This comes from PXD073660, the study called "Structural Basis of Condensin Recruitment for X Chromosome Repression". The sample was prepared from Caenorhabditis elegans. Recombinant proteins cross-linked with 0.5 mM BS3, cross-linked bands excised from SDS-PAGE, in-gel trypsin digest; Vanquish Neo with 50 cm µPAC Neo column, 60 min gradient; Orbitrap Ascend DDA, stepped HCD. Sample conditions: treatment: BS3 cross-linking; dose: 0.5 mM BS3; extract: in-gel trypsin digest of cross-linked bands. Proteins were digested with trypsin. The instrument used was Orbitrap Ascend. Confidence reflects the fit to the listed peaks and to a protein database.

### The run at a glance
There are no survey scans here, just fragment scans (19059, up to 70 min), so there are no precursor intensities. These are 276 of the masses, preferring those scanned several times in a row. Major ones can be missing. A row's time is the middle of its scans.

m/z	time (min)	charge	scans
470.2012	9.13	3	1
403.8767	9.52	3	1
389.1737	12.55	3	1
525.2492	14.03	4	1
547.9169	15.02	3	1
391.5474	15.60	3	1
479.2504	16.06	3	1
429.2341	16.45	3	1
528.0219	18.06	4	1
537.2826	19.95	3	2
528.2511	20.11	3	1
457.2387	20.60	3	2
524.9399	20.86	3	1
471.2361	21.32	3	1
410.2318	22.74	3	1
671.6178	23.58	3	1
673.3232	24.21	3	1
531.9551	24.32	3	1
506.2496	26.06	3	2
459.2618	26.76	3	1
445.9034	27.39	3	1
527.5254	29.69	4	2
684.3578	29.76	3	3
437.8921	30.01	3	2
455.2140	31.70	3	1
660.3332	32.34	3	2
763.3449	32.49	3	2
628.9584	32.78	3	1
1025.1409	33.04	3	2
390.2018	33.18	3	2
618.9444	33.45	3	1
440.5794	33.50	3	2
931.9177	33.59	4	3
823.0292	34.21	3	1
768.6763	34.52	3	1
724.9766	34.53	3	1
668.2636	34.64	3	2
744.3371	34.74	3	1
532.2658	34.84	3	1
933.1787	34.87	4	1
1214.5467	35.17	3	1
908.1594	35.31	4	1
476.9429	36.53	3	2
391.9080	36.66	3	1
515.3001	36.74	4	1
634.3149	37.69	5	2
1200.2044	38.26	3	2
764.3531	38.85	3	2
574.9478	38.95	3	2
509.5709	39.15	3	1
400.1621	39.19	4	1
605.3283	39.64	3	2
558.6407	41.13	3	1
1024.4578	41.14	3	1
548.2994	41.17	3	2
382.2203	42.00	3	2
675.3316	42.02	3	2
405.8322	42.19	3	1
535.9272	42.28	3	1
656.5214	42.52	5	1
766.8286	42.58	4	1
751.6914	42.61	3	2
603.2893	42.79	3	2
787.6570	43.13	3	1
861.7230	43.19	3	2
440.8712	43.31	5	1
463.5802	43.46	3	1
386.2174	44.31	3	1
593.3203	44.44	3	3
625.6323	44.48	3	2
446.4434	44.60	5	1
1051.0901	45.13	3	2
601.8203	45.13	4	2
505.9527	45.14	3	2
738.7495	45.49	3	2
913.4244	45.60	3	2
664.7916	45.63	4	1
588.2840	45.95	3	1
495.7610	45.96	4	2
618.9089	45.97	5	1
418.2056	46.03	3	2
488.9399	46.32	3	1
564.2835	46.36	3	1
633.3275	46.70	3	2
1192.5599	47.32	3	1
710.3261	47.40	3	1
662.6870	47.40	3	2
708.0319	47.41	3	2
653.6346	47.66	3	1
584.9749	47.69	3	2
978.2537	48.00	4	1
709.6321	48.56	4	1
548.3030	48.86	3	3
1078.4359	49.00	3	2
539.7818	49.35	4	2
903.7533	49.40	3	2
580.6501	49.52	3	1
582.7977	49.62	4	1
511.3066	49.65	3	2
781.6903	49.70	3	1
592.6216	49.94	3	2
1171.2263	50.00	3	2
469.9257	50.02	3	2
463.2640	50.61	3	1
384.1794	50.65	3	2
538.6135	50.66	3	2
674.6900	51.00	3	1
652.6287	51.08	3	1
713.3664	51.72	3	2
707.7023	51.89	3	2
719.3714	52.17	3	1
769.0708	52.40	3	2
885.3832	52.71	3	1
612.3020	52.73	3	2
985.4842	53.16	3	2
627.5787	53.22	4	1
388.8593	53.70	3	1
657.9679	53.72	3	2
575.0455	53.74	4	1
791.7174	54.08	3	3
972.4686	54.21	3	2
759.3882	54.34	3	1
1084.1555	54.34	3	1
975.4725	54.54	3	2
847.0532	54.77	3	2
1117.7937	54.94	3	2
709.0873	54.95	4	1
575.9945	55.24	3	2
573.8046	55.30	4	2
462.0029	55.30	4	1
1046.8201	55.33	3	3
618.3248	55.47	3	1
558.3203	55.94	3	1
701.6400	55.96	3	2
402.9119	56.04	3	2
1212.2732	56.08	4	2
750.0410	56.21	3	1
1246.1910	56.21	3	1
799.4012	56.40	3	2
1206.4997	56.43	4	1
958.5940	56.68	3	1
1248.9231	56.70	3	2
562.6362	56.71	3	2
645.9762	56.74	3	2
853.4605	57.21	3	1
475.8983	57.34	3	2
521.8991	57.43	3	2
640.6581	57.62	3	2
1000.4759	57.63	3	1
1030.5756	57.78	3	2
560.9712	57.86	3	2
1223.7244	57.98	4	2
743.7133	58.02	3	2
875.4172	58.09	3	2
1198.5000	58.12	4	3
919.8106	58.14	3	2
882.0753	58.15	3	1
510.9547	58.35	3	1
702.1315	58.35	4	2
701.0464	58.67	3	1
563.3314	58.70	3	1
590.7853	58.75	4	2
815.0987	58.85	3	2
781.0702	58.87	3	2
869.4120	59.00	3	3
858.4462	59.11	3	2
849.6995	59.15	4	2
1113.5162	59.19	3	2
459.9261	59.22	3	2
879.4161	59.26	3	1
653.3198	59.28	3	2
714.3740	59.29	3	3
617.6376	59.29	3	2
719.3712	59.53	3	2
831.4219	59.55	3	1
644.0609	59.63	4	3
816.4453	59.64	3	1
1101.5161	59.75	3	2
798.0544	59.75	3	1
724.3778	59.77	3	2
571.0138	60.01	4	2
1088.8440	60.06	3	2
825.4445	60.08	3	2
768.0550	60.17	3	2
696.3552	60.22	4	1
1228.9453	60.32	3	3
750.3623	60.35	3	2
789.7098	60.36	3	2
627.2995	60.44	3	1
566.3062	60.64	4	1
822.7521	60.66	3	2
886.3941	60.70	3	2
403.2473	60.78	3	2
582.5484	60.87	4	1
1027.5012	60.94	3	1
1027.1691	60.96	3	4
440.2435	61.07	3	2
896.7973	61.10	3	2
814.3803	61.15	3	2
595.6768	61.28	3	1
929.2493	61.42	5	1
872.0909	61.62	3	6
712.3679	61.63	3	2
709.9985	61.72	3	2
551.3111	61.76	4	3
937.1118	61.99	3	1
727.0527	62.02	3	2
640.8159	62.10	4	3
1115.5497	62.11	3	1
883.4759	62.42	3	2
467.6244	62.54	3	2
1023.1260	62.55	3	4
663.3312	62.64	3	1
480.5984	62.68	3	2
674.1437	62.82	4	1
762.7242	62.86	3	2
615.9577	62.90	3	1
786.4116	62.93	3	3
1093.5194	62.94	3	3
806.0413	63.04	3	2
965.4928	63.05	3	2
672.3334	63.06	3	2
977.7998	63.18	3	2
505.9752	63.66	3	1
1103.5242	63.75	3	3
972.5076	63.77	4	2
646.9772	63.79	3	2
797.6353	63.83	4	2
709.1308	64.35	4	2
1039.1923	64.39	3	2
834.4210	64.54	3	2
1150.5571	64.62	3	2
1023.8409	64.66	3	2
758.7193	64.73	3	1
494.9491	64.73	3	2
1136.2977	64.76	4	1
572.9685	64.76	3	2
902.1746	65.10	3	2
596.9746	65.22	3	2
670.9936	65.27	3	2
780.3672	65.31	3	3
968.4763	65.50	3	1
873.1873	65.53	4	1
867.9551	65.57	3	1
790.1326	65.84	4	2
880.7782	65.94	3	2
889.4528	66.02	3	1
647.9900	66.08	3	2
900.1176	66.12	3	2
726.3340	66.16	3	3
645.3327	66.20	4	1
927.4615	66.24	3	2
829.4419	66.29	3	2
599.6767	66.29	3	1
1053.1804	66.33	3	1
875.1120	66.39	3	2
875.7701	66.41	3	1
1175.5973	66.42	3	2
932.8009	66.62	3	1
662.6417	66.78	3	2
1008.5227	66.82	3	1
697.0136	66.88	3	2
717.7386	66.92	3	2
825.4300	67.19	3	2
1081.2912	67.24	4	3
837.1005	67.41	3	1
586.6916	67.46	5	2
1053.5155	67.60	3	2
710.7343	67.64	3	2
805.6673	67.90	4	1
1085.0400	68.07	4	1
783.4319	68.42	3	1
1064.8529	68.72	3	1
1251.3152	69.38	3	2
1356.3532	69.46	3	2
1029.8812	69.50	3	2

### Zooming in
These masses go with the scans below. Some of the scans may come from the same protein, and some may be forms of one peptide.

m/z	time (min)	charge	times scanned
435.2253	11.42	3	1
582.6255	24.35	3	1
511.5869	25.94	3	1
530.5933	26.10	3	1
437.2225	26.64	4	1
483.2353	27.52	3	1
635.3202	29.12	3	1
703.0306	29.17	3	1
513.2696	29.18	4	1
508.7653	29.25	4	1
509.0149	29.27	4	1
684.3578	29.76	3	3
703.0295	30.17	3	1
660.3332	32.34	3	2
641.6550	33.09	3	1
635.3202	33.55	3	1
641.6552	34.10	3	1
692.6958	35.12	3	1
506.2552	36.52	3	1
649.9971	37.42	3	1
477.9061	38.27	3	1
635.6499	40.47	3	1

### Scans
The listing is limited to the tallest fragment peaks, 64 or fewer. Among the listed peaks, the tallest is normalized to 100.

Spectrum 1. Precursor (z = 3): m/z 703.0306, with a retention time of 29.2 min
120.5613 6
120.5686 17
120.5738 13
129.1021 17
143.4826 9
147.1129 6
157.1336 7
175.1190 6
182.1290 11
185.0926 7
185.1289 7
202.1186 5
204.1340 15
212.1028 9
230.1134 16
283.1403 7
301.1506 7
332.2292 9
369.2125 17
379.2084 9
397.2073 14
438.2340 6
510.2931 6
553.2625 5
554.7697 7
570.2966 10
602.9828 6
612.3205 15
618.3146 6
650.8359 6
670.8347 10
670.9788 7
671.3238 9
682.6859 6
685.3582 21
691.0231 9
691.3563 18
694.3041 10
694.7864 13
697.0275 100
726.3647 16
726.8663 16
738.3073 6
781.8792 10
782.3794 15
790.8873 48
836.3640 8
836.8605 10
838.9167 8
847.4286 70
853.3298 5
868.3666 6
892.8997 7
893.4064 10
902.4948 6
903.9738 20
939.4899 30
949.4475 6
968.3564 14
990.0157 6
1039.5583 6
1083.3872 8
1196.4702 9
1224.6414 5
First choice: QTAIIENNPSHLEQAEK[Carbamidomethyl]K
Posterior probability: 70%
Competing matches: other, probability 30%
Source protein: Chromosome condensation protein dpy-27 (dpy-27, P48996), if the peptide is right
Peaks accounted for: 147.1129: y1; 332.2292: y2; 902.4948: y7; 1039.5583: y8; 612.3205: y10^2+; 726.3647: y12^2+; 790.8873: y13^2+; 847.4286: y14^2+; 903.9738: y15^2+; 602.9828: y15^3+; 939.4899: y16^2+; 990.0157: y17^2+; 230.1134: b2; 301.1506: b3; 129.1021: y1-18; 781.8792: y13-18^2+; 782.3794: y13-17^2+; 838.9167: y14-17^2+; 212.1028: b2-18; 283.1403: b3-18; 397.2073: b4-17; 510.2931: b5-17; 650.8359: b12-18^2+; 202.1186: a2; 697.0275: parent-18^3+; 157.1336: internal AI-28; 185.0926: internal PS; 185.1289: internal AI; 726.8663: y12^2+ iso1

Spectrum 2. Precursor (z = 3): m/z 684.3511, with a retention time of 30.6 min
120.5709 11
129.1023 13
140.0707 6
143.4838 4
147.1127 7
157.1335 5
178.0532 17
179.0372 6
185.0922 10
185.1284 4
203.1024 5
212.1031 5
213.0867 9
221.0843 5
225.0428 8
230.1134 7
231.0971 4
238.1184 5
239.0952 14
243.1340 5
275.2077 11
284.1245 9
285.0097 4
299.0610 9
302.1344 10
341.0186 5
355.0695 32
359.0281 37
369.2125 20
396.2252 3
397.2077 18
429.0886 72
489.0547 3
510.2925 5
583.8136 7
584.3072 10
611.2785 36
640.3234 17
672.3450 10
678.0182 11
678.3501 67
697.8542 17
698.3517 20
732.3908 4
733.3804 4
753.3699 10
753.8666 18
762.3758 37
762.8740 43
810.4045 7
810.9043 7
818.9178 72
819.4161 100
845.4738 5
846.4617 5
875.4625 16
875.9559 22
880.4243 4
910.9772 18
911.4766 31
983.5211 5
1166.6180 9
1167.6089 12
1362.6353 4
First choice: QTAIIENNPSHLEQ[Deamidated]AEKK
Posterior probability: 45%
Competing matches: Q[Deamidated]TAIIENNPSHLEQAEKK, probability 15%; QTAIIEN[Deamidated]NPSHLEQAEKK, probability 10%; QTAIIENN[Deamidated]PSHLEQAEKK, probability 10%; other, probability 20%
Localization is not certain.
Source protein: Chromosome condensation protein dpy-27 (dpy-27, P48996), if the peptide is right
Peaks accounted for, assuming the first: 147.1127: y1; 275.2077: y2; 733.3804: y6; 846.4617: y7; 983.5211: y8; 1167.6089: y10; 584.3072: y10^2+; 698.3517: y12^2+; 762.8740: y13^2+; 819.4161: y14^2+; 875.9559: y15^2+; 911.4766: y16^2+; 230.1134: b2; 129.1023: y1-18; 753.8666: y13-18^2+; 810.4045: y14-18^2+; 810.9043: y14-17^2+; 212.1031: b2-18; 213.0867: b2-17; 284.1245: b3-17; 396.2252: b4-18; 397.2077: b4-17; 510.2925: b5-17; 678.3501: parent-18^3+; 157.1335: internal AI-28; 185.0922: internal PS; 185.1284: internal AI; 243.1340: internal IE

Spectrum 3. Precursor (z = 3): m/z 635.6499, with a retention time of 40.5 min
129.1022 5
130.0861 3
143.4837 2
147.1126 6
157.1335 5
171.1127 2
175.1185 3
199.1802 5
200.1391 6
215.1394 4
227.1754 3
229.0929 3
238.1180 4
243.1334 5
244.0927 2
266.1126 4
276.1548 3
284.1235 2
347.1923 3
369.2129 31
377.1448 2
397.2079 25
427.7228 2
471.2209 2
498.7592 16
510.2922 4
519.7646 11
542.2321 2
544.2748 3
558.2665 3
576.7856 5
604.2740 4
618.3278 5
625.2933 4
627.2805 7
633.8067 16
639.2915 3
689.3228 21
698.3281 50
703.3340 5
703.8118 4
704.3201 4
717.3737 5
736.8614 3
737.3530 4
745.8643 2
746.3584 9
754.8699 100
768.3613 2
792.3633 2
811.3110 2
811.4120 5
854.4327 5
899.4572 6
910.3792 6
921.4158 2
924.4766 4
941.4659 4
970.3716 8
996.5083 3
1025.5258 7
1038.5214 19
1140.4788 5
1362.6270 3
First choice: [Gln->pyro-Glu]-QTAIIENNPSHLEQAEK
Posterior probability: 99%
Source protein: Chromosome condensation protein dpy-27 (dpy-27, P48996)
Peaks accounted for: 147.1126: y1; 276.1548: y2; 347.1923: y3; 717.3737: y6; 854.4327: y7; 427.7228: y7^2+; 941.4659: y8; 1038.5214: y9; 519.7646: y9^2+; 576.7856: y10^2+; 633.8067: y11^2+; 698.3281: y12^2+; 754.8699: y13^2+; 811.4120: y14^2+; 284.1235: b3; 397.2079: b4; 510.2922: b5; 129.1022: y1-18; 130.0861: y1-17; 625.2933: y11-17^2+; 689.3228: y12-18^2+; 745.8643: y13-18^2+; 746.3584: y13-17^2+; 266.1126: b3-18; 369.2129: a4; 199.1802: internal II-28; 215.1394: internal IE-28; 227.1754: internal II; 229.0929: internal NN; 243.1334: internal IE; 244.0927: internal EN; 471.2209: internal IENN

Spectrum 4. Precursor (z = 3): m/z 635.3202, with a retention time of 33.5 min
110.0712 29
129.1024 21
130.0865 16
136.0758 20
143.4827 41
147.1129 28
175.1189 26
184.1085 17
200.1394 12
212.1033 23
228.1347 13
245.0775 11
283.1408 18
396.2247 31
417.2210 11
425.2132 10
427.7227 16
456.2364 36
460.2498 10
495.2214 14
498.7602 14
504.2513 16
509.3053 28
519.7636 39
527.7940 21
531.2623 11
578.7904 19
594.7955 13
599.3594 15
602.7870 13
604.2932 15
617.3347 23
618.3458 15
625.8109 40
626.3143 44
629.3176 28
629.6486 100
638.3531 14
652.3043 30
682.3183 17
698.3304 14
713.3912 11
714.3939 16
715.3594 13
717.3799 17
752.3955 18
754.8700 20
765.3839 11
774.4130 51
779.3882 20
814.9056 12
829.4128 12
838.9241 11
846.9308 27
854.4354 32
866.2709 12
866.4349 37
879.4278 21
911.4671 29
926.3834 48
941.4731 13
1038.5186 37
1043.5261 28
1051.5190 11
Compared with scan 3, this peptide measures about 0.99 Da lighter. The peaks in common include scan 3's y6, y7, y7^2+, y8, y9, y9^2+, y12^2+ and y13^2+. Shifted by that mass: scan 3's b3 to 283.1408, b4 to 396.2247, b5 to 509.3053.
First choice: QT[Dehydrated]AIIENNPSHLEQAEK
Posterior probability: 85%
Competing matches: other, probability 15%
Source protein: Chromosome condensation protein dpy-27 (dpy-27, P48996)
Peaks accounted for: 147.1129: y1; 604.2932: y5; 717.3799: y6; 854.4354: y7; 427.7227: y7^2+; 941.4731: y8; 1038.5186: y9; 519.7636: y9^2+; 698.3304: y12^2+; 754.8700: y13^2+; 846.9308: y15^2+; 212.1033: b2; 283.1408: b3; 396.2247: b4; 509.3053: b5; 638.3531: b6; 752.3955: b7; 866.4349: b8; 715.3594: b13^2+; 779.3882: b14^2+; 814.9056: b15^2+; 879.4278: b16^2+; 129.1024: y1-18; 130.0865: y1-17; 184.1085: a2; 629.3176: parent-18^3+; 629.6486: parent-17^3+; 110.0712: imm H

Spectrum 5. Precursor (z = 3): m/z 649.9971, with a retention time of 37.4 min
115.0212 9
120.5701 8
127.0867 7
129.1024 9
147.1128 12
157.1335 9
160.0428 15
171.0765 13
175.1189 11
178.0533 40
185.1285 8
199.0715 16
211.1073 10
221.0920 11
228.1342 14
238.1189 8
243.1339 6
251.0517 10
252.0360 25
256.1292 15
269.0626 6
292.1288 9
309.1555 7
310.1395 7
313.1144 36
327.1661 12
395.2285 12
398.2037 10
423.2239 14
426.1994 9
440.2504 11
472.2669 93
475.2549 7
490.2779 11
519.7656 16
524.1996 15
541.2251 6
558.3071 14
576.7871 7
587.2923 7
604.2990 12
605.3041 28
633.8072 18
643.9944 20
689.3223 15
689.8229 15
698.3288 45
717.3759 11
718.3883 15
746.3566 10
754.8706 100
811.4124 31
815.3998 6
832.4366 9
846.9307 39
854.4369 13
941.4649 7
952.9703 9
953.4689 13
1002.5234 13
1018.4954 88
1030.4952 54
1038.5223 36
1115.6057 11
Relative to scan 3, the neutral mass is about 43.04 Da heavier. Shared peaks include scan 3's y8, y9, y9^2+, y10^2+, y11^2+, y12^2+, y13^2+ and y14^2+. Moved by the same mass: scan 3's b3 to 327.1661, b4 to 440.2504.
First choice: [Delta:H(2)C(2)]-QTAIIENNPSHLEQAEK
Posterior probability: 70%
Competing matches: other, probability 30%
Source protein: Chromosome condensation protein dpy-27 (dpy-27, P48996), if the peptide is right
Peaks accounted for: 147.1128: y1; 475.2549: y4; 604.2990: y5; 717.3759: y6; 854.4369: y7; 941.4649: y8; 1038.5223: y9; 519.7656: y9^2+; 576.7871: y10^2+; 633.8072: y11^2+; 698.3288: y12^2+; 754.8706: y13^2+; 811.4124: y14^2+; 846.9307: y15^2+; 256.1292: b2; 327.1661: b3; 440.2504: b4; 129.1024: y1-18; 689.3223: y12-18^2+; 746.3566: y13-17^2+; 238.1189: b2-18; 309.1555: b3-18; 310.1395: b3-17; 423.2239: b4-17; 127.0867: a1; 228.1342: a2; 643.9944: parent-18^3+; 157.1335: internal AI-28; 185.1285: internal AI; 243.1339: internal IE; 689.8229: y12-18^2+ iso1

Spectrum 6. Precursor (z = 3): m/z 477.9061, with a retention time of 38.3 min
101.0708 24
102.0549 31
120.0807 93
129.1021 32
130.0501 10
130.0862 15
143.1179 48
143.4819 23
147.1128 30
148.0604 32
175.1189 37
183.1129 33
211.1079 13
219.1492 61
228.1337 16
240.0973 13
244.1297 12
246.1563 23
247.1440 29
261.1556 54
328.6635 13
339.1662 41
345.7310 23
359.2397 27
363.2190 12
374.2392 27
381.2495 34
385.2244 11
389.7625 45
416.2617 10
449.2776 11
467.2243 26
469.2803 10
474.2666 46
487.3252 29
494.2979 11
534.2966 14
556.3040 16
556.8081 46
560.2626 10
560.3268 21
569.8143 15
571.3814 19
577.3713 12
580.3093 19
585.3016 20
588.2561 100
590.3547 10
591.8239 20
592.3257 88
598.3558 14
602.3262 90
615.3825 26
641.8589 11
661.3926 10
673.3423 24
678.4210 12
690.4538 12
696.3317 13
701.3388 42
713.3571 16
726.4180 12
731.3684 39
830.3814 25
First choice: DRMGQLEQDIAR
Posterior probability: 99%
Source protein: Chromosome condensation protein dpy-27 (dpy-27, P48996)
Peaks accounted for: 175.1189: y1; 246.1563: y2; 359.2397: y3; 474.2666: y4; 602.3262: y5; 731.3684: y6; 588.2561: b5; 701.3388: b6; 830.3814: b7; 585.3016: y5-17; 713.3571: y6-18; 560.2626: a5; 673.3423: a6; 101.0708: imm Q; 102.0549: imm E

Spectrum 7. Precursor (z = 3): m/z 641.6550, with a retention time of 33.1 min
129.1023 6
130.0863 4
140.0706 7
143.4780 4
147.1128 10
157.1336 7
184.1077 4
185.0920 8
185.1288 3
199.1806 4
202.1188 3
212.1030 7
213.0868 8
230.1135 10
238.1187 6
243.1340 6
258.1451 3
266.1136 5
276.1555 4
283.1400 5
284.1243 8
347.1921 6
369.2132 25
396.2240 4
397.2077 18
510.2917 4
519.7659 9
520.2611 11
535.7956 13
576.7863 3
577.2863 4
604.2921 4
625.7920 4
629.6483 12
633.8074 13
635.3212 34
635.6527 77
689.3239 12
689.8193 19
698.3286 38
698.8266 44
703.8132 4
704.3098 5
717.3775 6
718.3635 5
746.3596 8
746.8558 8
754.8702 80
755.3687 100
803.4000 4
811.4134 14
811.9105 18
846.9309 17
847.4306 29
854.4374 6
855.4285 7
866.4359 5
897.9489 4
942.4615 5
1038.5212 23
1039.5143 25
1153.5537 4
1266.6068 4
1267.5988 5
First choice: QTAIIENNPSHLEQAEK via the M+1 peak
Posterior probability: 90%
Source protein: Chromosome condensation protein dpy-27 (dpy-27, P48996)
Peaks accounted for: 147.1128: y1; 276.1555: y2; 347.1921: y3; 604.2921: y5; 717.3775: y6; 854.4374: y7; 1038.5212: y9; 519.7659: y9^2+; 576.7863: y10^2+; 1266.6068: y11; 633.8074: y11^2+; 698.3286: y12^2+; 754.8702: y13^2+; 811.4134: y14^2+; 846.9309: y15^2+; 230.1135: b2; 129.1023: y1-18; 130.0863: y1-17; 258.1451: y2-18; 689.3239: y12-18^2+; 689.8193: y12-17^2+; 746.3596: y13-17^2+; 212.1030: b2-18; 213.0868: b2-17; 283.1400: b3-18; 284.1243: b3-17; 396.2240: b4-18; 397.2077: b4-17; 510.2917: b5-17; 866.4359: b8-18; 202.1188: a2; 635.3212: parent-18^3+; 635.6527: parent-17^3+; 157.1336: internal AI-28; 185.0920: internal PS; 185.1288: internal AI; 243.1340: internal IE; 577.2863: y10^2+ iso1; 698.8266: y12^2+ iso1; 746.8558: y13-17^2+ iso1; 755.3687: y13^2+ iso1; 811.9105: y14^2+ iso1; 847.4306: y15^2+ iso1

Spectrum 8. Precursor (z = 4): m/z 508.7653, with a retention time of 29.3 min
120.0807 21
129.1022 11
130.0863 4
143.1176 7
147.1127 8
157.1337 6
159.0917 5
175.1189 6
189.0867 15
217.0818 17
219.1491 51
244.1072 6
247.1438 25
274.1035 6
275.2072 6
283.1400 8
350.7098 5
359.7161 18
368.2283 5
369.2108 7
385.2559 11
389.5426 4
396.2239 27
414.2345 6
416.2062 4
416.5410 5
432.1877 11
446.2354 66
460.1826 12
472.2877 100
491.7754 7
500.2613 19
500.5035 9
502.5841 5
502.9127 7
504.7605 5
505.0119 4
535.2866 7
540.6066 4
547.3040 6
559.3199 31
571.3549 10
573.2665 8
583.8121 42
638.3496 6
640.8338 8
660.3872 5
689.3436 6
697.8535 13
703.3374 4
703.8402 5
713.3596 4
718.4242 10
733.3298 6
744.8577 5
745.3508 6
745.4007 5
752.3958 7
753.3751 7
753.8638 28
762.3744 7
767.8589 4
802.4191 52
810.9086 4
Compared with scan 4, this peptide measures about 128.09 Da heavier. Shared peaks include scan 4's b6, b7 and y1. Shifted by that mass, divided by the ion's charge: scan 4's y7^2+ to 491.7754 (y8^2+ here), y9^2+ to 583.8121 (y10^2+ here).
First choice: QTAIIE[Dehydrated]NNPSHLEQAEKK
Posterior probability: 70%
Competing matches: QT[Dehydrated]AIIENNPSHLEQAEKK, probability 15%; other, probability 15%
Localization is not certain.
Source protein: Chromosome condensation protein dpy-27 (dpy-27, P48996)
Peaks accounted for, assuming the first: 147.1127: y1; 275.2072: y2; 491.7754: y8^2+; 535.2866: y9^2+; 583.8121: y10^2+; 389.5426: y10^3+; 640.8338: y11^2+; 697.8535: y12^2+; 753.3751: y13^2+; 502.5841: y13^3+; 414.2345: b4; 638.3496: b6; 752.3958: b7; 129.1022: y1-18; 130.0863: y1-17; 689.3436: y12-17^2+; 744.8577: y13-17^2+; 283.1400: b3-18; 396.2239: b4-18

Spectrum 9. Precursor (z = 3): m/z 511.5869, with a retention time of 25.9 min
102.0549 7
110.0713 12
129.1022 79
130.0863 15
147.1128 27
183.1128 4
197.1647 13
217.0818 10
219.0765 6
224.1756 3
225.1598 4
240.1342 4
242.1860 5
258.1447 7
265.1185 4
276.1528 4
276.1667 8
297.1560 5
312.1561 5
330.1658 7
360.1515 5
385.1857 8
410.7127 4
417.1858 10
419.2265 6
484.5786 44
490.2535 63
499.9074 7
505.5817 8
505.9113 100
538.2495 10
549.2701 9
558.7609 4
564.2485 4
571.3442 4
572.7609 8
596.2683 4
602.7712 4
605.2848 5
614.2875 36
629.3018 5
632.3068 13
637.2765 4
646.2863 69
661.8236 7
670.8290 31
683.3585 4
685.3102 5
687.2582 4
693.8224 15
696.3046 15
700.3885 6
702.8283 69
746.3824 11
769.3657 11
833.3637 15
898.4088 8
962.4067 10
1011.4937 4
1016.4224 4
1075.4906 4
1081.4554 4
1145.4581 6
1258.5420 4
First choice: KLSELEHM[Oxidation]C[Carbamidomethyl]LEK
Posterior probability: 99%
Source protein: Chromosome condensation protein dpy-27 (dpy-27, P48996)
Peaks accounted for: 147.1128: y1; 276.1528: y2; 549.2701: y4; 696.3046: y5; 833.3637: y6; 417.1858: y6^2+; 962.4067: y7; 1075.4906: y8; 538.2495: y8^2+; 602.7712: y9^2+; 646.2863: y10^2+; 702.8283: y11^2+; 242.1860: b2; 571.3442: b5; 700.3885: b6; 419.2265: b7^2+; 572.7609: b9^2+; 629.3018: b10^2+; 693.8224: b11^2+; 129.1022: y1-18; 130.0863: y1-17; 258.1447: y2-18; 632.3068: y5-64; 769.3657: y6-64; 385.1857: y6-64^2+; 898.4088: y7-64; 1011.4937: y8-64; 614.2875: y10-64^2+; 637.2765: y10-18^2+; 670.8290: y11-64^2+; 224.1756: b2-18; 225.1598: b2-17; 683.3585: b6-17; 410.7127: b7-17^2+; 564.2485: b9-17^2+; 685.3102: b11-17^2+; 490.2535: parent-64^3+; 505.5817: parent-18^3+; 505.9113: parent-17^3+; 217.0818: internal SE; 312.1561: internal LSE-18; 330.1658: internal LSE; 102.0549: imm E; 110.0713: imm H

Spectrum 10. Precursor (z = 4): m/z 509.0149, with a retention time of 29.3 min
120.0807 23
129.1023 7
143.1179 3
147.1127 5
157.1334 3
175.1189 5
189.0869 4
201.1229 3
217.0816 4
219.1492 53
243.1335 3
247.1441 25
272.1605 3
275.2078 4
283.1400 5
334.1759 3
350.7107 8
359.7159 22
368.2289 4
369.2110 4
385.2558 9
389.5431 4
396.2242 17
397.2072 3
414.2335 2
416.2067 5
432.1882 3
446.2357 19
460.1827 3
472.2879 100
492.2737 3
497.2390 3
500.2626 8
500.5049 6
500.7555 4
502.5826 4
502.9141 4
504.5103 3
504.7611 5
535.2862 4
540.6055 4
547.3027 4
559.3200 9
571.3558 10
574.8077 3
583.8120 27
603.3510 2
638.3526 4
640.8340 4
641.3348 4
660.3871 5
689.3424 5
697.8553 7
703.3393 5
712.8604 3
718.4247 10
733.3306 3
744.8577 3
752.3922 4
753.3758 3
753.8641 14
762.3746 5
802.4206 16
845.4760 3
Against scan 3, the neutral mass is about 128.10 Da heavier. Shared peaks include scan 3's b4 and y1. Moved by the same mass, divided by the ion's charge: that scan's y6 to 845.4760 (y7 here), y9^2+ to 583.8120 (y10^2+ here), y10^2+ to 640.8340 (y11^2+ here), y11^2+ to 697.8553 (y12^2+ here), y12^2+ to 762.3746 (y13^2+ here).
First choice: [Gln->pyro-Glu]-QTAIIENNPSHLEQAEKK
Posterior probability: 99%
Source protein: Chromosome condensation protein dpy-27 (dpy-27, P48996)
Peaks accounted for: 147.1127: y1; 275.2078: y2; 603.3510: y5; 845.4760: y7; 535.2862: y9^2+; 583.8120: y10^2+; 389.5431: y10^3+; 640.8340: y11^2+; 697.8553: y12^2+; 762.3746: y13^2+; 641.3348: y17^3+; 397.2072: b4; 753.3758: b7; 129.1023: y1-18; 414.2335: y7-18^2+; 574.8077: y10-18^2+; 689.3424: y12-17^2+; 753.8641: y13-17^2+; 369.2110: a4; 504.5103: parent-18^4+; 504.7611: parent-17^4+

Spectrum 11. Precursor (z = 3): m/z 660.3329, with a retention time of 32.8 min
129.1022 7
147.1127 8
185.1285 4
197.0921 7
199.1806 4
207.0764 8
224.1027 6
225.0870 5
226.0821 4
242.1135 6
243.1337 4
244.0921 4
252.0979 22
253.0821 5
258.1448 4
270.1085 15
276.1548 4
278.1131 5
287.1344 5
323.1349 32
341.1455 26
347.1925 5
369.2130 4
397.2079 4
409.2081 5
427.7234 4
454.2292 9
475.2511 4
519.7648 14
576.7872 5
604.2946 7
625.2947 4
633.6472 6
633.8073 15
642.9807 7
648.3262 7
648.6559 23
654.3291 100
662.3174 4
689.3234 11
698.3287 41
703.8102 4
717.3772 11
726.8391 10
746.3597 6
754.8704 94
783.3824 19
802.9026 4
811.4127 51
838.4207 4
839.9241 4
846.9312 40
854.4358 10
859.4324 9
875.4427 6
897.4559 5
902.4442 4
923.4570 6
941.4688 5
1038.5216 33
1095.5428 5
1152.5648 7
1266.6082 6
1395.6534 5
Compared with scan 3, the neutral mass is about 74.05 Da heavier. Recurring here: scan 3's y7, y7^2+, y9^2+, y10^2+, y11^2+, y12^2+, y13^2+ and y14^2+.
First choice: [Carbamidomethyl]-QTAIIENNPSHLEQAEK
Posterior probability: 60%
Competing matches: other, probability 40%
Source protein: Chromosome condensation protein dpy-27 (dpy-27, P48996), if the peptide is right
Peaks accounted for: 147.1127: y1; 276.1548: y2; 347.1925: y3; 475.2511: y4; 604.2946: y5; 717.3772: y6; 854.4358: y7; 427.7234: y7^2+; 519.7648: y9^2+; 1152.5648: y10; 576.7872: y10^2+; 1266.6082: y11; 633.8073: y11^2+; 1395.6534: y12; 698.3287: y12^2+; 754.8704: y13^2+; 811.4127: y14^2+; 846.9312: y15^2+; 897.4559: y16^2+; 287.1344: b2; 941.4688: b8; 1038.5216: b9; 129.1022: y1-18; 258.1448: y2-18; 625.2947: y11-17^2+; 689.3234: y12-18^2+; 746.3597: y13-17^2+; 802.9026: y14-17^2+; 838.4207: y15-17^2+; 270.1085: b2-17; 341.1455: b3-17; 454.2292: b4-17; 923.4570: b8-18; 654.3291: parent-18^3+; 185.1285: internal AI; 226.0821: internal EN-18; 243.1337: internal IE; 244.0921: internal EN

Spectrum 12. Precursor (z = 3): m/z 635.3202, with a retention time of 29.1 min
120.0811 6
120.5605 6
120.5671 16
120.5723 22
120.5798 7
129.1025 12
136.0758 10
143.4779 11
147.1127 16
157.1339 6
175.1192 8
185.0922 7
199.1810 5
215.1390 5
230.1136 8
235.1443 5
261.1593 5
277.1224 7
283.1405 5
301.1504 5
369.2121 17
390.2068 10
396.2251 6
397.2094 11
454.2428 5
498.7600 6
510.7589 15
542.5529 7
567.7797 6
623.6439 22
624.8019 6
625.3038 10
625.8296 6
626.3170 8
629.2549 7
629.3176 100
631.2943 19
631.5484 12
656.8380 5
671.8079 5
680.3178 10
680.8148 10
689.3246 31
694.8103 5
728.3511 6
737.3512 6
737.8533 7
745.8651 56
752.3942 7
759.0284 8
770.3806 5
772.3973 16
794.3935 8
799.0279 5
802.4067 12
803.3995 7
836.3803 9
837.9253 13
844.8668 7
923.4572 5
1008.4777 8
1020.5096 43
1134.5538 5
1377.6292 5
First choice: QTAIIENNPS[Dehydrated]HLEQAEK
Posterior probability: 35%
Competing matches: QTAIIENNPSHLE[Dehydrated]QAEK, probability 25%; QTAIIENNPSHLEQAE[Dehydrated]K, probability 25%; other, probability 15%
Localization is not certain.
Source protein: Chromosome condensation protein dpy-27 (dpy-27, P48996)
Peaks accounted for, assuming the first: 147.1127: y1; 923.4572: y8; 1020.5096: y9; 510.7589: y9^2+; 1134.5538: y10; 567.7797: y10^2+; 624.8019: y11^2+; 1377.6292: y12; 689.3246: y12^2+; 745.8651: y13^2+; 802.4067: y14^2+; 837.9253: y15^2+; 230.1136: b2; 301.1504: b3; 129.1025: y1-18; 680.3178: y12-18^2+; 680.8148: y12-17^2+; 737.3512: y13-17^2+; 283.1405: b3-18; 396.2251: b4-18; 397.2094: b4-17; 752.3942: b7-18; 770.3806: b14-18^2+; 629.3176: parent-18^3+; 625.3038: y11^2+ iso1; 737.8533: y13-17^2+ iso1

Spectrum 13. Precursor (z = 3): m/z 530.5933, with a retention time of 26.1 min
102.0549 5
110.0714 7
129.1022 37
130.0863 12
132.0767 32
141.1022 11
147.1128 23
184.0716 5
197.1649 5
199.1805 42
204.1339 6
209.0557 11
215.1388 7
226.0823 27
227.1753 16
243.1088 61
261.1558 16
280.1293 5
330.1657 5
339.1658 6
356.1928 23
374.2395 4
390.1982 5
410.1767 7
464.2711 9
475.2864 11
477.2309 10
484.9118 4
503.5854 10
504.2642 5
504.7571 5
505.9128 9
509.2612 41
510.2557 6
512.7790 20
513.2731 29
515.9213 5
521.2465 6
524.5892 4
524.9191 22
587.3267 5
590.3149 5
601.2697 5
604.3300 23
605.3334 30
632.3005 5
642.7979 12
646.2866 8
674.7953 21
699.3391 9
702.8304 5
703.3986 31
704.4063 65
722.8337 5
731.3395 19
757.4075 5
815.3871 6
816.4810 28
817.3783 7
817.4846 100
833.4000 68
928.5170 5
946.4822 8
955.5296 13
First choice: KLSELE[Carbamidomethyl]HM[Oxidation]C[Carbamidomethyl]LEK
Posterior probability: 20%
Competing matches: KLSE[Carbamidomethyl]LEHM[Oxidation]C[Carbamidomethyl]LEK, probability 15%; KLSELEH[Carbamidomethyl]M[Oxidation]C[Carbamidomethyl]LEK, probability 5%; other, probability 60%
Localization is not certain.
Source protein: Chromosome condensation protein dpy-27 (dpy-27, P48996), if the peptide is right
Peaks accounted for, assuming the first: 147.1128: y1; 674.7953: y10^2+; 731.3395: y11^2+; 757.4075: b6; 601.2697: b9^2+; 129.1022: y1-18; 130.0863: y1-17; 642.7979: y10-64^2+; 699.3391: y11-64^2+; 509.2612: parent-64^3+; 524.5892: parent-18^3+; 524.9191: parent-17^3+; 102.0549: imm E; 110.0714: imm H

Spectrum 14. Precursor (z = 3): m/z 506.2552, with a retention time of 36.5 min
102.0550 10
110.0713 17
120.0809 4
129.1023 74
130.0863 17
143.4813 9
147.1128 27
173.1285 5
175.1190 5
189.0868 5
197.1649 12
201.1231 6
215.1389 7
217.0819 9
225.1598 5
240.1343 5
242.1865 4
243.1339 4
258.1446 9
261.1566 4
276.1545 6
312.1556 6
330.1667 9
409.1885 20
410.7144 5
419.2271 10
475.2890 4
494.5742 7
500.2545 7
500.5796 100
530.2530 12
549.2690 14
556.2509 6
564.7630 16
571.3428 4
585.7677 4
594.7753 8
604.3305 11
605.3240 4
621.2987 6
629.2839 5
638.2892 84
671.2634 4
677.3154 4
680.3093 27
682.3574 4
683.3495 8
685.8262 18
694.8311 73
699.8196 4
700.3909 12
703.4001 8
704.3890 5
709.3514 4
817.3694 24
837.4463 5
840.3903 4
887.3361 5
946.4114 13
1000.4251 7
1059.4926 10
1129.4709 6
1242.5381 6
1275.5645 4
Against scan 9, this peptide measures about 16.00 Da lighter. The peaks in common include that scan's b2, b5, b6, b7^2+, y1, y2 and y4. Shifted by that mass, divided by the ion's charge: scan 9's b9^2+ to 564.7630, b10^2+ to 621.2987, b11^2+ to 685.8262, y5 to 680.3093, y6 to 817.3694.
First choice: KLSELEHMC[Carbamidomethyl]LEK
Posterior probability: 99%
Source protein: Chromosome condensation protein dpy-27 (dpy-27, P48996)
Peaks accounted for: 147.1128: y1; 276.1545: y2; 549.2690: y4; 680.3093: y5; 817.3694: y6; 409.1885: y6^2+; 946.4114: y7; 1059.4926: y8; 530.2530: y8^2+; 594.7753: y9^2+; 1275.5645: y10; 638.2892: y10^2+; 694.8311: y11^2+; 242.1865: b2; 571.3428: b5; 700.3909: b6; 837.4463: b7; 419.2271: b7^2+; 564.7630: b9^2+; 621.2987: b10^2+; 685.8262: b11^2+; 129.1023: y1-18; 130.0863: y1-17; 258.1446: y2-18; 585.7677: y9-18^2+; 629.2839: y10-18^2+; 225.1598: b2-17; 410.7144: b7-17^2+; 556.2509: b9-17^2+; 677.3154: b11-17^2+; 500.2545: parent-18^3+; 500.5796: parent-17^3+; 173.1285: internal LS-28; 189.0868: internal SE-28; 201.1231: internal LS; 215.1389: internal EL-28; 217.0819: internal SE; 243.1339: internal EL; 312.1556: internal LSE-18; 330.1667: internal LSE; 102.0550: imm E; 110.0713: imm H

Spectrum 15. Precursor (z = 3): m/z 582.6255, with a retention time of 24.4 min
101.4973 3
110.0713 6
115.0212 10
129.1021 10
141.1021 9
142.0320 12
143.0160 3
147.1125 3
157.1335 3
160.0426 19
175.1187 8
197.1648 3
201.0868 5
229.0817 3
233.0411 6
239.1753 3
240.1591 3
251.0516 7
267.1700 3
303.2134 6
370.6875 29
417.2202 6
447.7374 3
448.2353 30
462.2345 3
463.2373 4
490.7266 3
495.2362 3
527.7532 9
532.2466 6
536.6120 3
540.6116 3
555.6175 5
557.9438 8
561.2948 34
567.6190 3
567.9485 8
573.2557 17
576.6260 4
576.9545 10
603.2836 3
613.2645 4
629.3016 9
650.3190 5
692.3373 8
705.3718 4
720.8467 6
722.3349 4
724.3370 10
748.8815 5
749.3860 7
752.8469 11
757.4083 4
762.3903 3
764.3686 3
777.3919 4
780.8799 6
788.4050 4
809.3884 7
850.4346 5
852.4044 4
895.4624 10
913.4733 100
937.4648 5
First choice: KLSELE[Carbamidomethyl]HM[Oxidation]C[Carbamidomethyl]LEKR
Posterior probability: 35%
Competing matches: KLSE[Carbamidomethyl]LEHM[Oxidation]C[Carbamidomethyl]LEKR, probability 30%; other, probability 35%
Localization is not certain.
Source protein: Chromosome condensation protein dpy-27 (dpy-27, P48996), if the peptide is right
Peaks accounted for, assuming the first: 175.1187: y1; 303.2134: y2; 705.3718: y5; 852.4044: y6; 495.2362: y7^2+; 752.8469: y11^2+; 809.3884: y12^2+; 757.4083: b6; 447.7374: b7^2+; 722.3349: b11^2+; 788.4050: y6-64; 463.2373: y7-64^2+; 720.8467: y11-64^2+; 777.3919: y12-64^2+; 561.2948: parent-64^3+; 576.6260: parent-18^3+; 576.9545: parent-17^3+; 110.0713: imm H

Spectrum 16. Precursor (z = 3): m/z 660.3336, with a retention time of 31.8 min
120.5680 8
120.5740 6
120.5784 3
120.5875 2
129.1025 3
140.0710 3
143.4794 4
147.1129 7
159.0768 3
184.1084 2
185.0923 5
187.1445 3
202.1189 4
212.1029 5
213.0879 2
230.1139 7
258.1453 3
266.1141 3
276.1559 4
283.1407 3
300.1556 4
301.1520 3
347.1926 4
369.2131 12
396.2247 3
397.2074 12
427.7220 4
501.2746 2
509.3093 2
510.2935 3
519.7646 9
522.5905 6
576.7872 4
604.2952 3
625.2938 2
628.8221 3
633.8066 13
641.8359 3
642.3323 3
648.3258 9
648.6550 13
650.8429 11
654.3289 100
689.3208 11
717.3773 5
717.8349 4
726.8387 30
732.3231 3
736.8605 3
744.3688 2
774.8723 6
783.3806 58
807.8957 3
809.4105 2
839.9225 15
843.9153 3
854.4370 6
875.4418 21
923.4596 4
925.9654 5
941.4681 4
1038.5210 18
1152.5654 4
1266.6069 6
Against scan 3, this peptide measures about 74.05 Da heavier. Shared peaks include scan 3's y2, y3, y6, y7, y7^2+, y9^2+, y10^2+ and y11^2+.
First choice: QTAIIE[Carbamidomethyl]NNPSHLEQAEK
Posterior probability: 90%
Source protein: Chromosome condensation protein dpy-27 (dpy-27, P48996)
Peaks accounted for: 147.1129: y1; 276.1559: y2; 347.1926: y3; 604.2952: y5; 717.3773: y6; 854.4370: y7; 427.7220: y7^2+; 519.7646: y9^2+; 1152.5654: y10; 576.7872: y10^2+; 1266.6069: y11; 633.8066: y11^2+; 726.8387: y12^2+; 783.3806: y13^2+; 839.9225: y14^2+; 875.4418: y15^2+; 925.9654: y16^2+; 230.1139: b2; 301.1520: b3; 941.4681: b8; 1038.5210: b9; 129.1025: y1-18; 258.1453: y2-18; 625.2938: y11-17^2+; 717.8349: y12-18^2+; 774.8723: y13-17^2+; 212.1029: b2-18; 213.0879: b2-17; 283.1407: b3-18; 396.2247: b4-18; 397.2074: b4-17; 509.3093: b5-18; 510.2935: b5-17; 809.4105: b7-18; 923.4596: b8-18; 807.8957: b14-18^2+; 843.9153: b15-17^2+; 202.1189: a2; 654.3289: parent-18^3+; 185.0923: internal PS; 300.1556: internal IE[Carbamidomethyl]

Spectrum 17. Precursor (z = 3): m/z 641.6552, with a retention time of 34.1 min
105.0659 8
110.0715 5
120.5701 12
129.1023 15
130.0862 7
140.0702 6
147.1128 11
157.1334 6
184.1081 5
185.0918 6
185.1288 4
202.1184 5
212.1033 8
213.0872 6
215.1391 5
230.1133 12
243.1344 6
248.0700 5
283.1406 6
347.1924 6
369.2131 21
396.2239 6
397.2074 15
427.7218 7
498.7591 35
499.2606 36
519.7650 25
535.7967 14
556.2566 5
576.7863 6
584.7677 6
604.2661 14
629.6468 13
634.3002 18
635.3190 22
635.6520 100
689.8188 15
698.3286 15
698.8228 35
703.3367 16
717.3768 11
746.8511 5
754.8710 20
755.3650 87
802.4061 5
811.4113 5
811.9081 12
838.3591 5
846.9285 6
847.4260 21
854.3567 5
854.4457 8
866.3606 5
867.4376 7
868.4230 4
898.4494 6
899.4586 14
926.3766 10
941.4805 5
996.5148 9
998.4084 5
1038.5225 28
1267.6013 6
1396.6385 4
Compared with scan 16, this peptide measures about 56.04 Da lighter. Recurring here: that scan's b2, y1, y3, y6, y7, y7^2+, y9^2+ and y10^2+. Shifted by that mass, divided by the ion's charge: that scan's y12^2+ to 698.8228, y13^2+ to 755.3650, y14^2+ to 811.9081, y15^2+ to 847.4260.
First choice: QTAIIEN[Deamidated]NPSHLEQAEK
Posterior probability: 90%
Competing matches: QTAIIENN[Deamidated]PSHLEQAEK, probability 10%
Localization is not certain.
Source protein: Chromosome condensation protein dpy-27 (dpy-27, P48996)
Peaks accounted for, assuming the first: 147.1128: y1; 347.1924: y3; 717.3768: y6; 854.4457: y7; 427.7218: y7^2+; 941.4805: y8; 1038.5225: y9; 519.7650: y9^2+; 576.7863: y10^2+; 1267.6013: y11; 634.3002: y11^2+; 1396.6385: y12; 698.8228: y12^2+; 755.3650: y13^2+; 811.9081: y14^2+; 847.4260: y15^2+; 230.1133: b2; 129.1023: y1-18; 130.0862: y1-17; 689.8188: y12-18^2+; 746.8511: y13-17^2+; 212.1033: b2-18; 213.0872: b2-17; 283.1406: b3-18; 396.2239: b4-18; 397.2074: b4-17; 202.1184: a2; 635.6520: parent-18^3+; 157.1334: internal AI-28; 185.0918: internal PS; 185.1288: internal AI; 215.1391: internal IE-28; 243.1344: internal IE; 110.0715: imm H

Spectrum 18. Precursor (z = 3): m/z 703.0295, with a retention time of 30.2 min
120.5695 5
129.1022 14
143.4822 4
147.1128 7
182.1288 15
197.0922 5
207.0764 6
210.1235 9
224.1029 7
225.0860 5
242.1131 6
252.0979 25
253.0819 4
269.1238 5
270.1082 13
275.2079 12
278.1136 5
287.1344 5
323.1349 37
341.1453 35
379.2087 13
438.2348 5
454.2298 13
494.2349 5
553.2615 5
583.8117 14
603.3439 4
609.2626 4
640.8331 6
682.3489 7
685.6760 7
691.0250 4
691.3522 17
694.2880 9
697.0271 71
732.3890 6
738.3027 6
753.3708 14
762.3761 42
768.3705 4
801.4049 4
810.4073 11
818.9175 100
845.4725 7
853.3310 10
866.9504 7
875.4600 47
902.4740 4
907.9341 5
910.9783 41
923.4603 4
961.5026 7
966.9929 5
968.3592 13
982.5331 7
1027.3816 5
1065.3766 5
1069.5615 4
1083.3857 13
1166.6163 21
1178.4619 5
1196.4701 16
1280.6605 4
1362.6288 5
First choice: [Carbamidomethyl]-QTAIIENNPSHLEQAEKK
Posterior probability: 50%
Competing matches: other, probability 50%
Source protein: Chromosome condensation protein dpy-27 (dpy-27, P48996), if the peptide is right
Peaks accounted for: 147.1128: y1; 275.2079: y2; 603.3439: y5; 732.3890: y6; 845.4725: y7; 982.5331: y8; 1069.5615: y9; 1166.6163: y10; 583.8117: y10^2+; 1280.6605: y11; 640.8331: y11^2+; 762.3761: y13^2+; 818.9175: y14^2+; 875.4600: y15^2+; 910.9783: y16^2+; 961.5026: y17^2+; 287.1344: b2; 129.1022: y1-18; 753.3708: y13-18^2+; 866.9504: y15-17^2+; 269.1238: b2-18; 270.1082: b2-17; 341.1453: b3-17; 454.2298: b4-17; 923.4603: b8-18; 907.9341: b16-18^2+; 697.0271: parent-18^3+

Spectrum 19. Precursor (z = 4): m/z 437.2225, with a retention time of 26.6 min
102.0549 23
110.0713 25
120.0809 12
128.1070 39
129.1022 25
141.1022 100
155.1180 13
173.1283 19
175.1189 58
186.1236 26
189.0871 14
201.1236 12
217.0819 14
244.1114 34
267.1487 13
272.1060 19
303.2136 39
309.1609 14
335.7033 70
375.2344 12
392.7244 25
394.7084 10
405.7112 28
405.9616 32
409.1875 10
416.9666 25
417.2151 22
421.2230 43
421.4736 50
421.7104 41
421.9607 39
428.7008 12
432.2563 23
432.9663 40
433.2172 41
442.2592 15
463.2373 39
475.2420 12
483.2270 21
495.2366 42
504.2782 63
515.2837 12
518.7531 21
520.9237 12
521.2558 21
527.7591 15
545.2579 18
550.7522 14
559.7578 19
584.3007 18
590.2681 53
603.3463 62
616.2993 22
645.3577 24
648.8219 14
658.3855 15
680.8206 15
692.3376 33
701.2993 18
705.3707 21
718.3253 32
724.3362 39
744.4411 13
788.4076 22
First choice: K[Carbamidomethyl]LSELEHM[Oxidation]C[Carbamidomethyl]LEKR
Posterior probability: 70%
Competing matches: [Carbamidomethyl]-KLSELEHM[Oxidation]C[Carbamidomethyl]LEKR, probability 15%
Localization is not certain.
Source protein: Chromosome condensation protein dpy-27 (dpy-27, P48996)
Peaks accounted for, assuming the first: 175.1189: y1; 303.2136: y2; 432.2563: y3; 705.3707: y5; 495.2366: y7^2+; 559.7578: y8^2+; 616.2993: y9^2+; 680.8206: y10^2+; 724.3362: y11^2+; 483.2270: y11^3+; 520.9237: y12^3+; 515.2837: b4; 521.2558: b8^2+; 788.4076: y6-64; 463.2373: y7-64^2+; 527.7591: y8-64^2+; 550.7522: y8-18^2+; 584.3007: y9-64^2+; 648.8219: y10-64^2+; 692.3376: y11-64^2+; 141.1022: b2-18^2+; 421.2230: parent-64^4+; 432.9663: parent-17^4+; 102.0549: imm E; 110.0713: imm H; 421.4736: parent-64^4+ iso1; 433.2172: parent-17^4+ iso1

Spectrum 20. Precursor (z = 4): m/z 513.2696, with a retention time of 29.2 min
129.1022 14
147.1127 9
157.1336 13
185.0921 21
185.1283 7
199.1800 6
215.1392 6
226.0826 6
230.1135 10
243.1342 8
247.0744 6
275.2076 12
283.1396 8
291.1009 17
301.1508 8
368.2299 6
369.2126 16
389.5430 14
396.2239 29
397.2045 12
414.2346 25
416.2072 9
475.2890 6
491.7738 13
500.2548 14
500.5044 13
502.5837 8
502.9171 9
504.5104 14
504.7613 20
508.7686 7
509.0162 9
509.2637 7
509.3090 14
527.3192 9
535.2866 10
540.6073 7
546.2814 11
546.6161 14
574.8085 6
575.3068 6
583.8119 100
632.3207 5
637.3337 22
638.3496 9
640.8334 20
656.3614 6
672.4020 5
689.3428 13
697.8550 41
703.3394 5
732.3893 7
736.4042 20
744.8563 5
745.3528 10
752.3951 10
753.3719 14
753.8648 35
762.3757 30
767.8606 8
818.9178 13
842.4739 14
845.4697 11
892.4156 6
Against scan 10, this peptide measures about 17.02 Da heavier. The peaks in common include scan 10's y2, y7, y9^2+, y10^2+, y10^3+, y11^2+, y12^2+ and y13^2+. Shifted by that mass: scan 10's b4 to 414.2346.
First choice: QTAIIENNPSHLEQAEKK
Posterior probability: 99%
Source protein: Chromosome condensation protein dpy-27 (dpy-27, P48996)
Peaks accounted for: 147.1127: y1; 275.2076: y2; 475.2890: y4; 732.3893: y6; 845.4697: y7; 491.7738: y8^2+; 535.2866: y9^2+; 583.8119: y10^2+; 389.5430: y10^3+; 640.8334: y11^2+; 697.8550: y12^2+; 762.3757: y13^2+; 818.9178: y14^2+; 546.2814: y14^3+; 230.1135: b2; 301.1508: b3; 414.2346: b4; 527.3192: b5; 656.3614: b6; 129.1022: y1-18; 574.8085: y10-18^2+; 632.3207: y11-17^2+; 689.3428: y12-17^2+; 753.8648: y13-17^2+; 283.1396: b3-18; 396.2239: b4-18; 397.2045: b4-17; 509.3090: b5-18; 638.3496: b6-18; 752.3951: b7-18; 753.3719: b7-17; 508.7686: parent-18^4+; 509.0162: parent-17^4+; 157.1336: internal AI-28; 185.0921: internal PS; 185.1283: internal AI; 215.1392: internal IE-28; 243.1342: internal IE; 509.2637: parent-17^4+ iso1; 546.6161: y14^3+ iso1; 575.3068: y10-18^2+ iso1

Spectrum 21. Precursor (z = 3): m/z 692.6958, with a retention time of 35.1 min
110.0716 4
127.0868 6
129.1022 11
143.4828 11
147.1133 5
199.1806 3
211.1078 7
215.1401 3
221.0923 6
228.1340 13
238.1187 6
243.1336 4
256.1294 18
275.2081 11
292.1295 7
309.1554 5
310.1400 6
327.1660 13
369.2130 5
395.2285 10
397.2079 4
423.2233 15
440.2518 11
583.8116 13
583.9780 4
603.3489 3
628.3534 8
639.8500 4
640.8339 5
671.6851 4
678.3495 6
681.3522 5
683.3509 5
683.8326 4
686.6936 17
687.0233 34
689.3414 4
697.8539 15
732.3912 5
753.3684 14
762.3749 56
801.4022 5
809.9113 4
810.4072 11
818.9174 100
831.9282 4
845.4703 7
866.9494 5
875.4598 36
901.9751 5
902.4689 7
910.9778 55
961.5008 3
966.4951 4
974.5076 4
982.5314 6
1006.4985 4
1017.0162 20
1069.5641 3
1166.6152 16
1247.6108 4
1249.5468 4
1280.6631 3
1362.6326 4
Against scan 20, the neutral mass is about 26.02 Da heavier. Recurring here: scan 20's y2, y6, y7, y10^2+, y11^2+, y12^2+, y13^2+ and y14^2+. Shifted by that mass: scan 20's b2 to 256.1294, b3 to 327.1660, b4 to 440.2518.
First choice: [Delta:H(2)C(2)]-QTAIIENNPSHLEQAEKK
Posterior probability: 80%
Competing matches: other, probability 20%
Source protein: Chromosome condensation protein dpy-27 (dpy-27, P48996), if the peptide is right
Peaks accounted for: 147.1133: y1; 275.2081: y2; 603.3489: y5; 732.3912: y6; 845.4703: y7; 982.5314: y8; 1069.5641: y9; 1166.6152: y10; 583.8116: y10^2+; 1280.6631: y11; 640.8339: y11^2+; 697.8539: y12^2+; 762.3749: y13^2+; 818.9174: y14^2+; 875.4598: y15^2+; 583.9780: y15^3+; 910.9778: y16^2+; 961.5008: y17^2+; 256.1294: b2; 327.1660: b3; 440.2518: b4; 801.4022: b14^2+; 129.1022: y1-18; 689.3414: y12-17^2+; 753.3684: y13-18^2+; 809.9113: y14-18^2+; 810.4072: y14-17^2+; 866.9494: y15-17^2+; 901.9751: y16-18^2+; 902.4689: y16-17^2+; 238.1187: b2-18; 309.1554: b3-18; 310.1400: b3-17; 423.2233: b4-17; 127.0868: a1; 228.1340: a2; 686.6936: parent-18^3+; 687.0233: parent-17^3+; 215.1401: internal IE-28; 243.1336: internal IE; 110.0716: imm H

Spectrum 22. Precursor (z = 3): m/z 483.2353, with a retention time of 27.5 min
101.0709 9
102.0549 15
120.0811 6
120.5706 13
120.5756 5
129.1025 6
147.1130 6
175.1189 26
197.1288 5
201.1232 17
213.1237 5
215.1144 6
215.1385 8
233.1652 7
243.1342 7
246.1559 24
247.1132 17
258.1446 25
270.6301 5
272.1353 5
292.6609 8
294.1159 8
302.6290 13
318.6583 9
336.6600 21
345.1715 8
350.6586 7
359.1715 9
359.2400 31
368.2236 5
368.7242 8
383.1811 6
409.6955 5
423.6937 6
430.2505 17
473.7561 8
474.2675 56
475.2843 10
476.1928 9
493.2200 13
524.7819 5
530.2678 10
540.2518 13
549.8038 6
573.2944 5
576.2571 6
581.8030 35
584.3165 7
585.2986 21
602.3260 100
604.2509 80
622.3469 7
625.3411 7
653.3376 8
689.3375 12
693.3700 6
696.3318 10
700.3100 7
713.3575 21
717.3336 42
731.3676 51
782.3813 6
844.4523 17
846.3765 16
Relative to scan 6, this peptide measures about 15.99 Da heavier. Shared peaks include that scan's y1, y2, y3, y4, y5 and y6. Shifted by that mass: that scan's b5 to 604.2509, b6 to 717.3336, b7 to 846.3765.
First choice: DRM[Oxidation]GQLEQDIAR
Posterior probability: 99%
Source protein: Chromosome condensation protein dpy-27 (dpy-27, P48996)
Peaks accounted for: 175.1189: y1; 246.1559: y2; 359.2400: y3; 474.2675: y4; 602.3260: y5; 731.3676: y6; 844.4523: y7; 272.1353: b2; 476.1928: b4; 604.2509: b5; 302.6290: b5^2+; 717.3336: b6; 359.1715: b6^2+; 846.3765: b7; 423.6937: b7^2+; 584.3165: y5-18; 585.2986: y5-17; 292.6609: y5-18^2+; 713.3575: y6-18; 540.2518: b5-64; 294.1159: b5-17^2+; 653.3376: b6-64; 700.3100: b6-17; 350.6586: b6-17^2+; 782.3813: b7-64; 576.2571: a5; 689.3375: a6; 215.1385: internal LE-28; 243.1342: internal LE; 101.0709: imm Q; 102.0549: imm E

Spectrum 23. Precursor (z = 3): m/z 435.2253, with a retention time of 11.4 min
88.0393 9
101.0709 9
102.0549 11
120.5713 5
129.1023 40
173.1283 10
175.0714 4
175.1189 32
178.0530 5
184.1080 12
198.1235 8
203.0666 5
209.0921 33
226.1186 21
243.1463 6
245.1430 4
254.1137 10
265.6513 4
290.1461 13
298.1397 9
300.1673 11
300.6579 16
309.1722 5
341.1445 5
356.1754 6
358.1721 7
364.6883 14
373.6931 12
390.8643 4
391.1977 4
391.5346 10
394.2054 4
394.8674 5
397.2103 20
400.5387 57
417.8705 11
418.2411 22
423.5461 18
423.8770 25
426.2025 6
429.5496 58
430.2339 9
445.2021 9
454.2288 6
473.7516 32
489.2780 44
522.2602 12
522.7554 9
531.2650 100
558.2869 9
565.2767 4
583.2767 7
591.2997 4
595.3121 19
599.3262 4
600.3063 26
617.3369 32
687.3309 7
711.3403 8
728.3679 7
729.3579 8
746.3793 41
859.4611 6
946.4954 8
First choice: NKDSIEQAKDR
Posterior probability: 99%
Source protein: Chromosome condensation protein dpy-27 (dpy-27, P48996)
Peaks accounted for: 175.1189: y1; 290.1461: y2; 418.2411: y3; 489.2780: y4; 245.1430: y4^2+; 617.3369: y5; 309.1722: y5^2+; 746.3793: y6; 373.6931: y6^2+; 859.4611: y7; 430.2339: y7^2+; 946.4954: y8; 473.7516: y8^2+; 531.2650: y9^2+; 595.3121: y10^2+; 397.2103: y10^3+; 243.1463: b2; 358.1721: b3; 445.2021: b4; 558.2869: b5; 687.3309: b6; 565.2767: b10^2+; 599.3262: y5-18; 600.3063: y5-17; 300.1673: y5-18^2+; 300.6579: y5-17^2+; 728.3679: y6-18; 729.3579: y6-17; 364.6883: y6-18^2+; 522.2602: y9-18^2+; 522.7554: y9-17^2+; 226.1186: b2-17; 341.1445: b3-17; 429.5496: parent-17^3+; 175.0714: internal DS-28; 203.0666: internal DS; 88.0393: imm D; 101.0709: imm Q; 102.0549: imm E

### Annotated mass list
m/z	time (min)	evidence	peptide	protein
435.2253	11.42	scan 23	NKDSIEQAKDR	dpy-27
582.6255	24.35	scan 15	KLSELE[Carbamidomethyl]HM[Oxidation]C[Carbamidomethyl]LEKR (only a guess)	dpy-27, if the peptide is right
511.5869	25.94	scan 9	KLSELEHM[Oxidation]C[Carbamidomethyl]LEK	dpy-27
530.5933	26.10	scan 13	KLSELE[Carbamidomethyl]HM[Oxidation]C[Carbamidomethyl]LEK (only a guess)	dpy-27, if the peptide is right
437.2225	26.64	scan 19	K[Carbamidomethyl]LSELEHM[Oxidation]C[Carbamidomethyl]LEKR (site uncertain)	dpy-27
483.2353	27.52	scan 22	DRM[Oxidation]GQLEQDIAR	dpy-27
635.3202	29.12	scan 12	QTAIIENNPS[Dehydrated]HLEQAEK (site uncertain)	dpy-27
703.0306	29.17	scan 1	QTAIIENNPSHLEQAEK[Carbamidomethyl]K (uncertain)	dpy-27, if the peptide is right
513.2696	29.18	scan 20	QTAIIENNPSHLEQAEKK	dpy-27
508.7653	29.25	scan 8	QTAIIE[Dehydrated]NNPSHLEQAEKK (site uncertain)	dpy-27
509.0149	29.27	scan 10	[Gln->pyro-Glu]-QTAIIENNPSHLEQAEKK	dpy-27
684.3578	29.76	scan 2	QTAIIENNPSHLEQ[Deamidated]AEKK (only a guess)	dpy-27, if the peptide is right
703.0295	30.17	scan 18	[Carbamidomethyl]-QTAIIENNPSHLEQAEKK (only a guess)	dpy-27, if the peptide is right
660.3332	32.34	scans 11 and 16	QTAIIE[Carbamidomethyl]NNPSHLEQAEK	dpy-27
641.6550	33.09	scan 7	QTAIIENNPSHLEQAEK via the M+1 peak	dpy-27
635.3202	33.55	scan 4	QT[Dehydrated]AIIENNPSHLEQAEK	dpy-27
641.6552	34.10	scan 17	QTAIIEN[Deamidated]NPSHLEQAEK (site uncertain)	dpy-27
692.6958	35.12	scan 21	[Delta:H(2)C(2)]-QTAIIENNPSHLEQAEKK (uncertain)	dpy-27, if the peptide is right
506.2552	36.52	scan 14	KLSELEHMC[Carbamidomethyl]LEK	dpy-27
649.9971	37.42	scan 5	[Delta:H(2)C(2)]-QTAIIENNPSHLEQAEK (uncertain)	dpy-27, if the peptide is right
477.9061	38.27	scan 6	DRMGQLEQDIAR	dpy-27
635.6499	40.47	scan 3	[Gln->pyro-Glu]-QTAIIENNPSHLEQAEK	dpy-27

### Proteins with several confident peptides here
- Scans 3, 4, 6, 7, 8, 9, 10, 12, 14, 16, 17, 19, 20, 22 and 23: 6 peptides of Chromosome condensation protein dpy-27 (dpy-27, P48996). These scans cover residues 914-964 of its 1469 residues. Scans 1, 2, 5, 11, 13, 15, 18 and 21 may belong here too.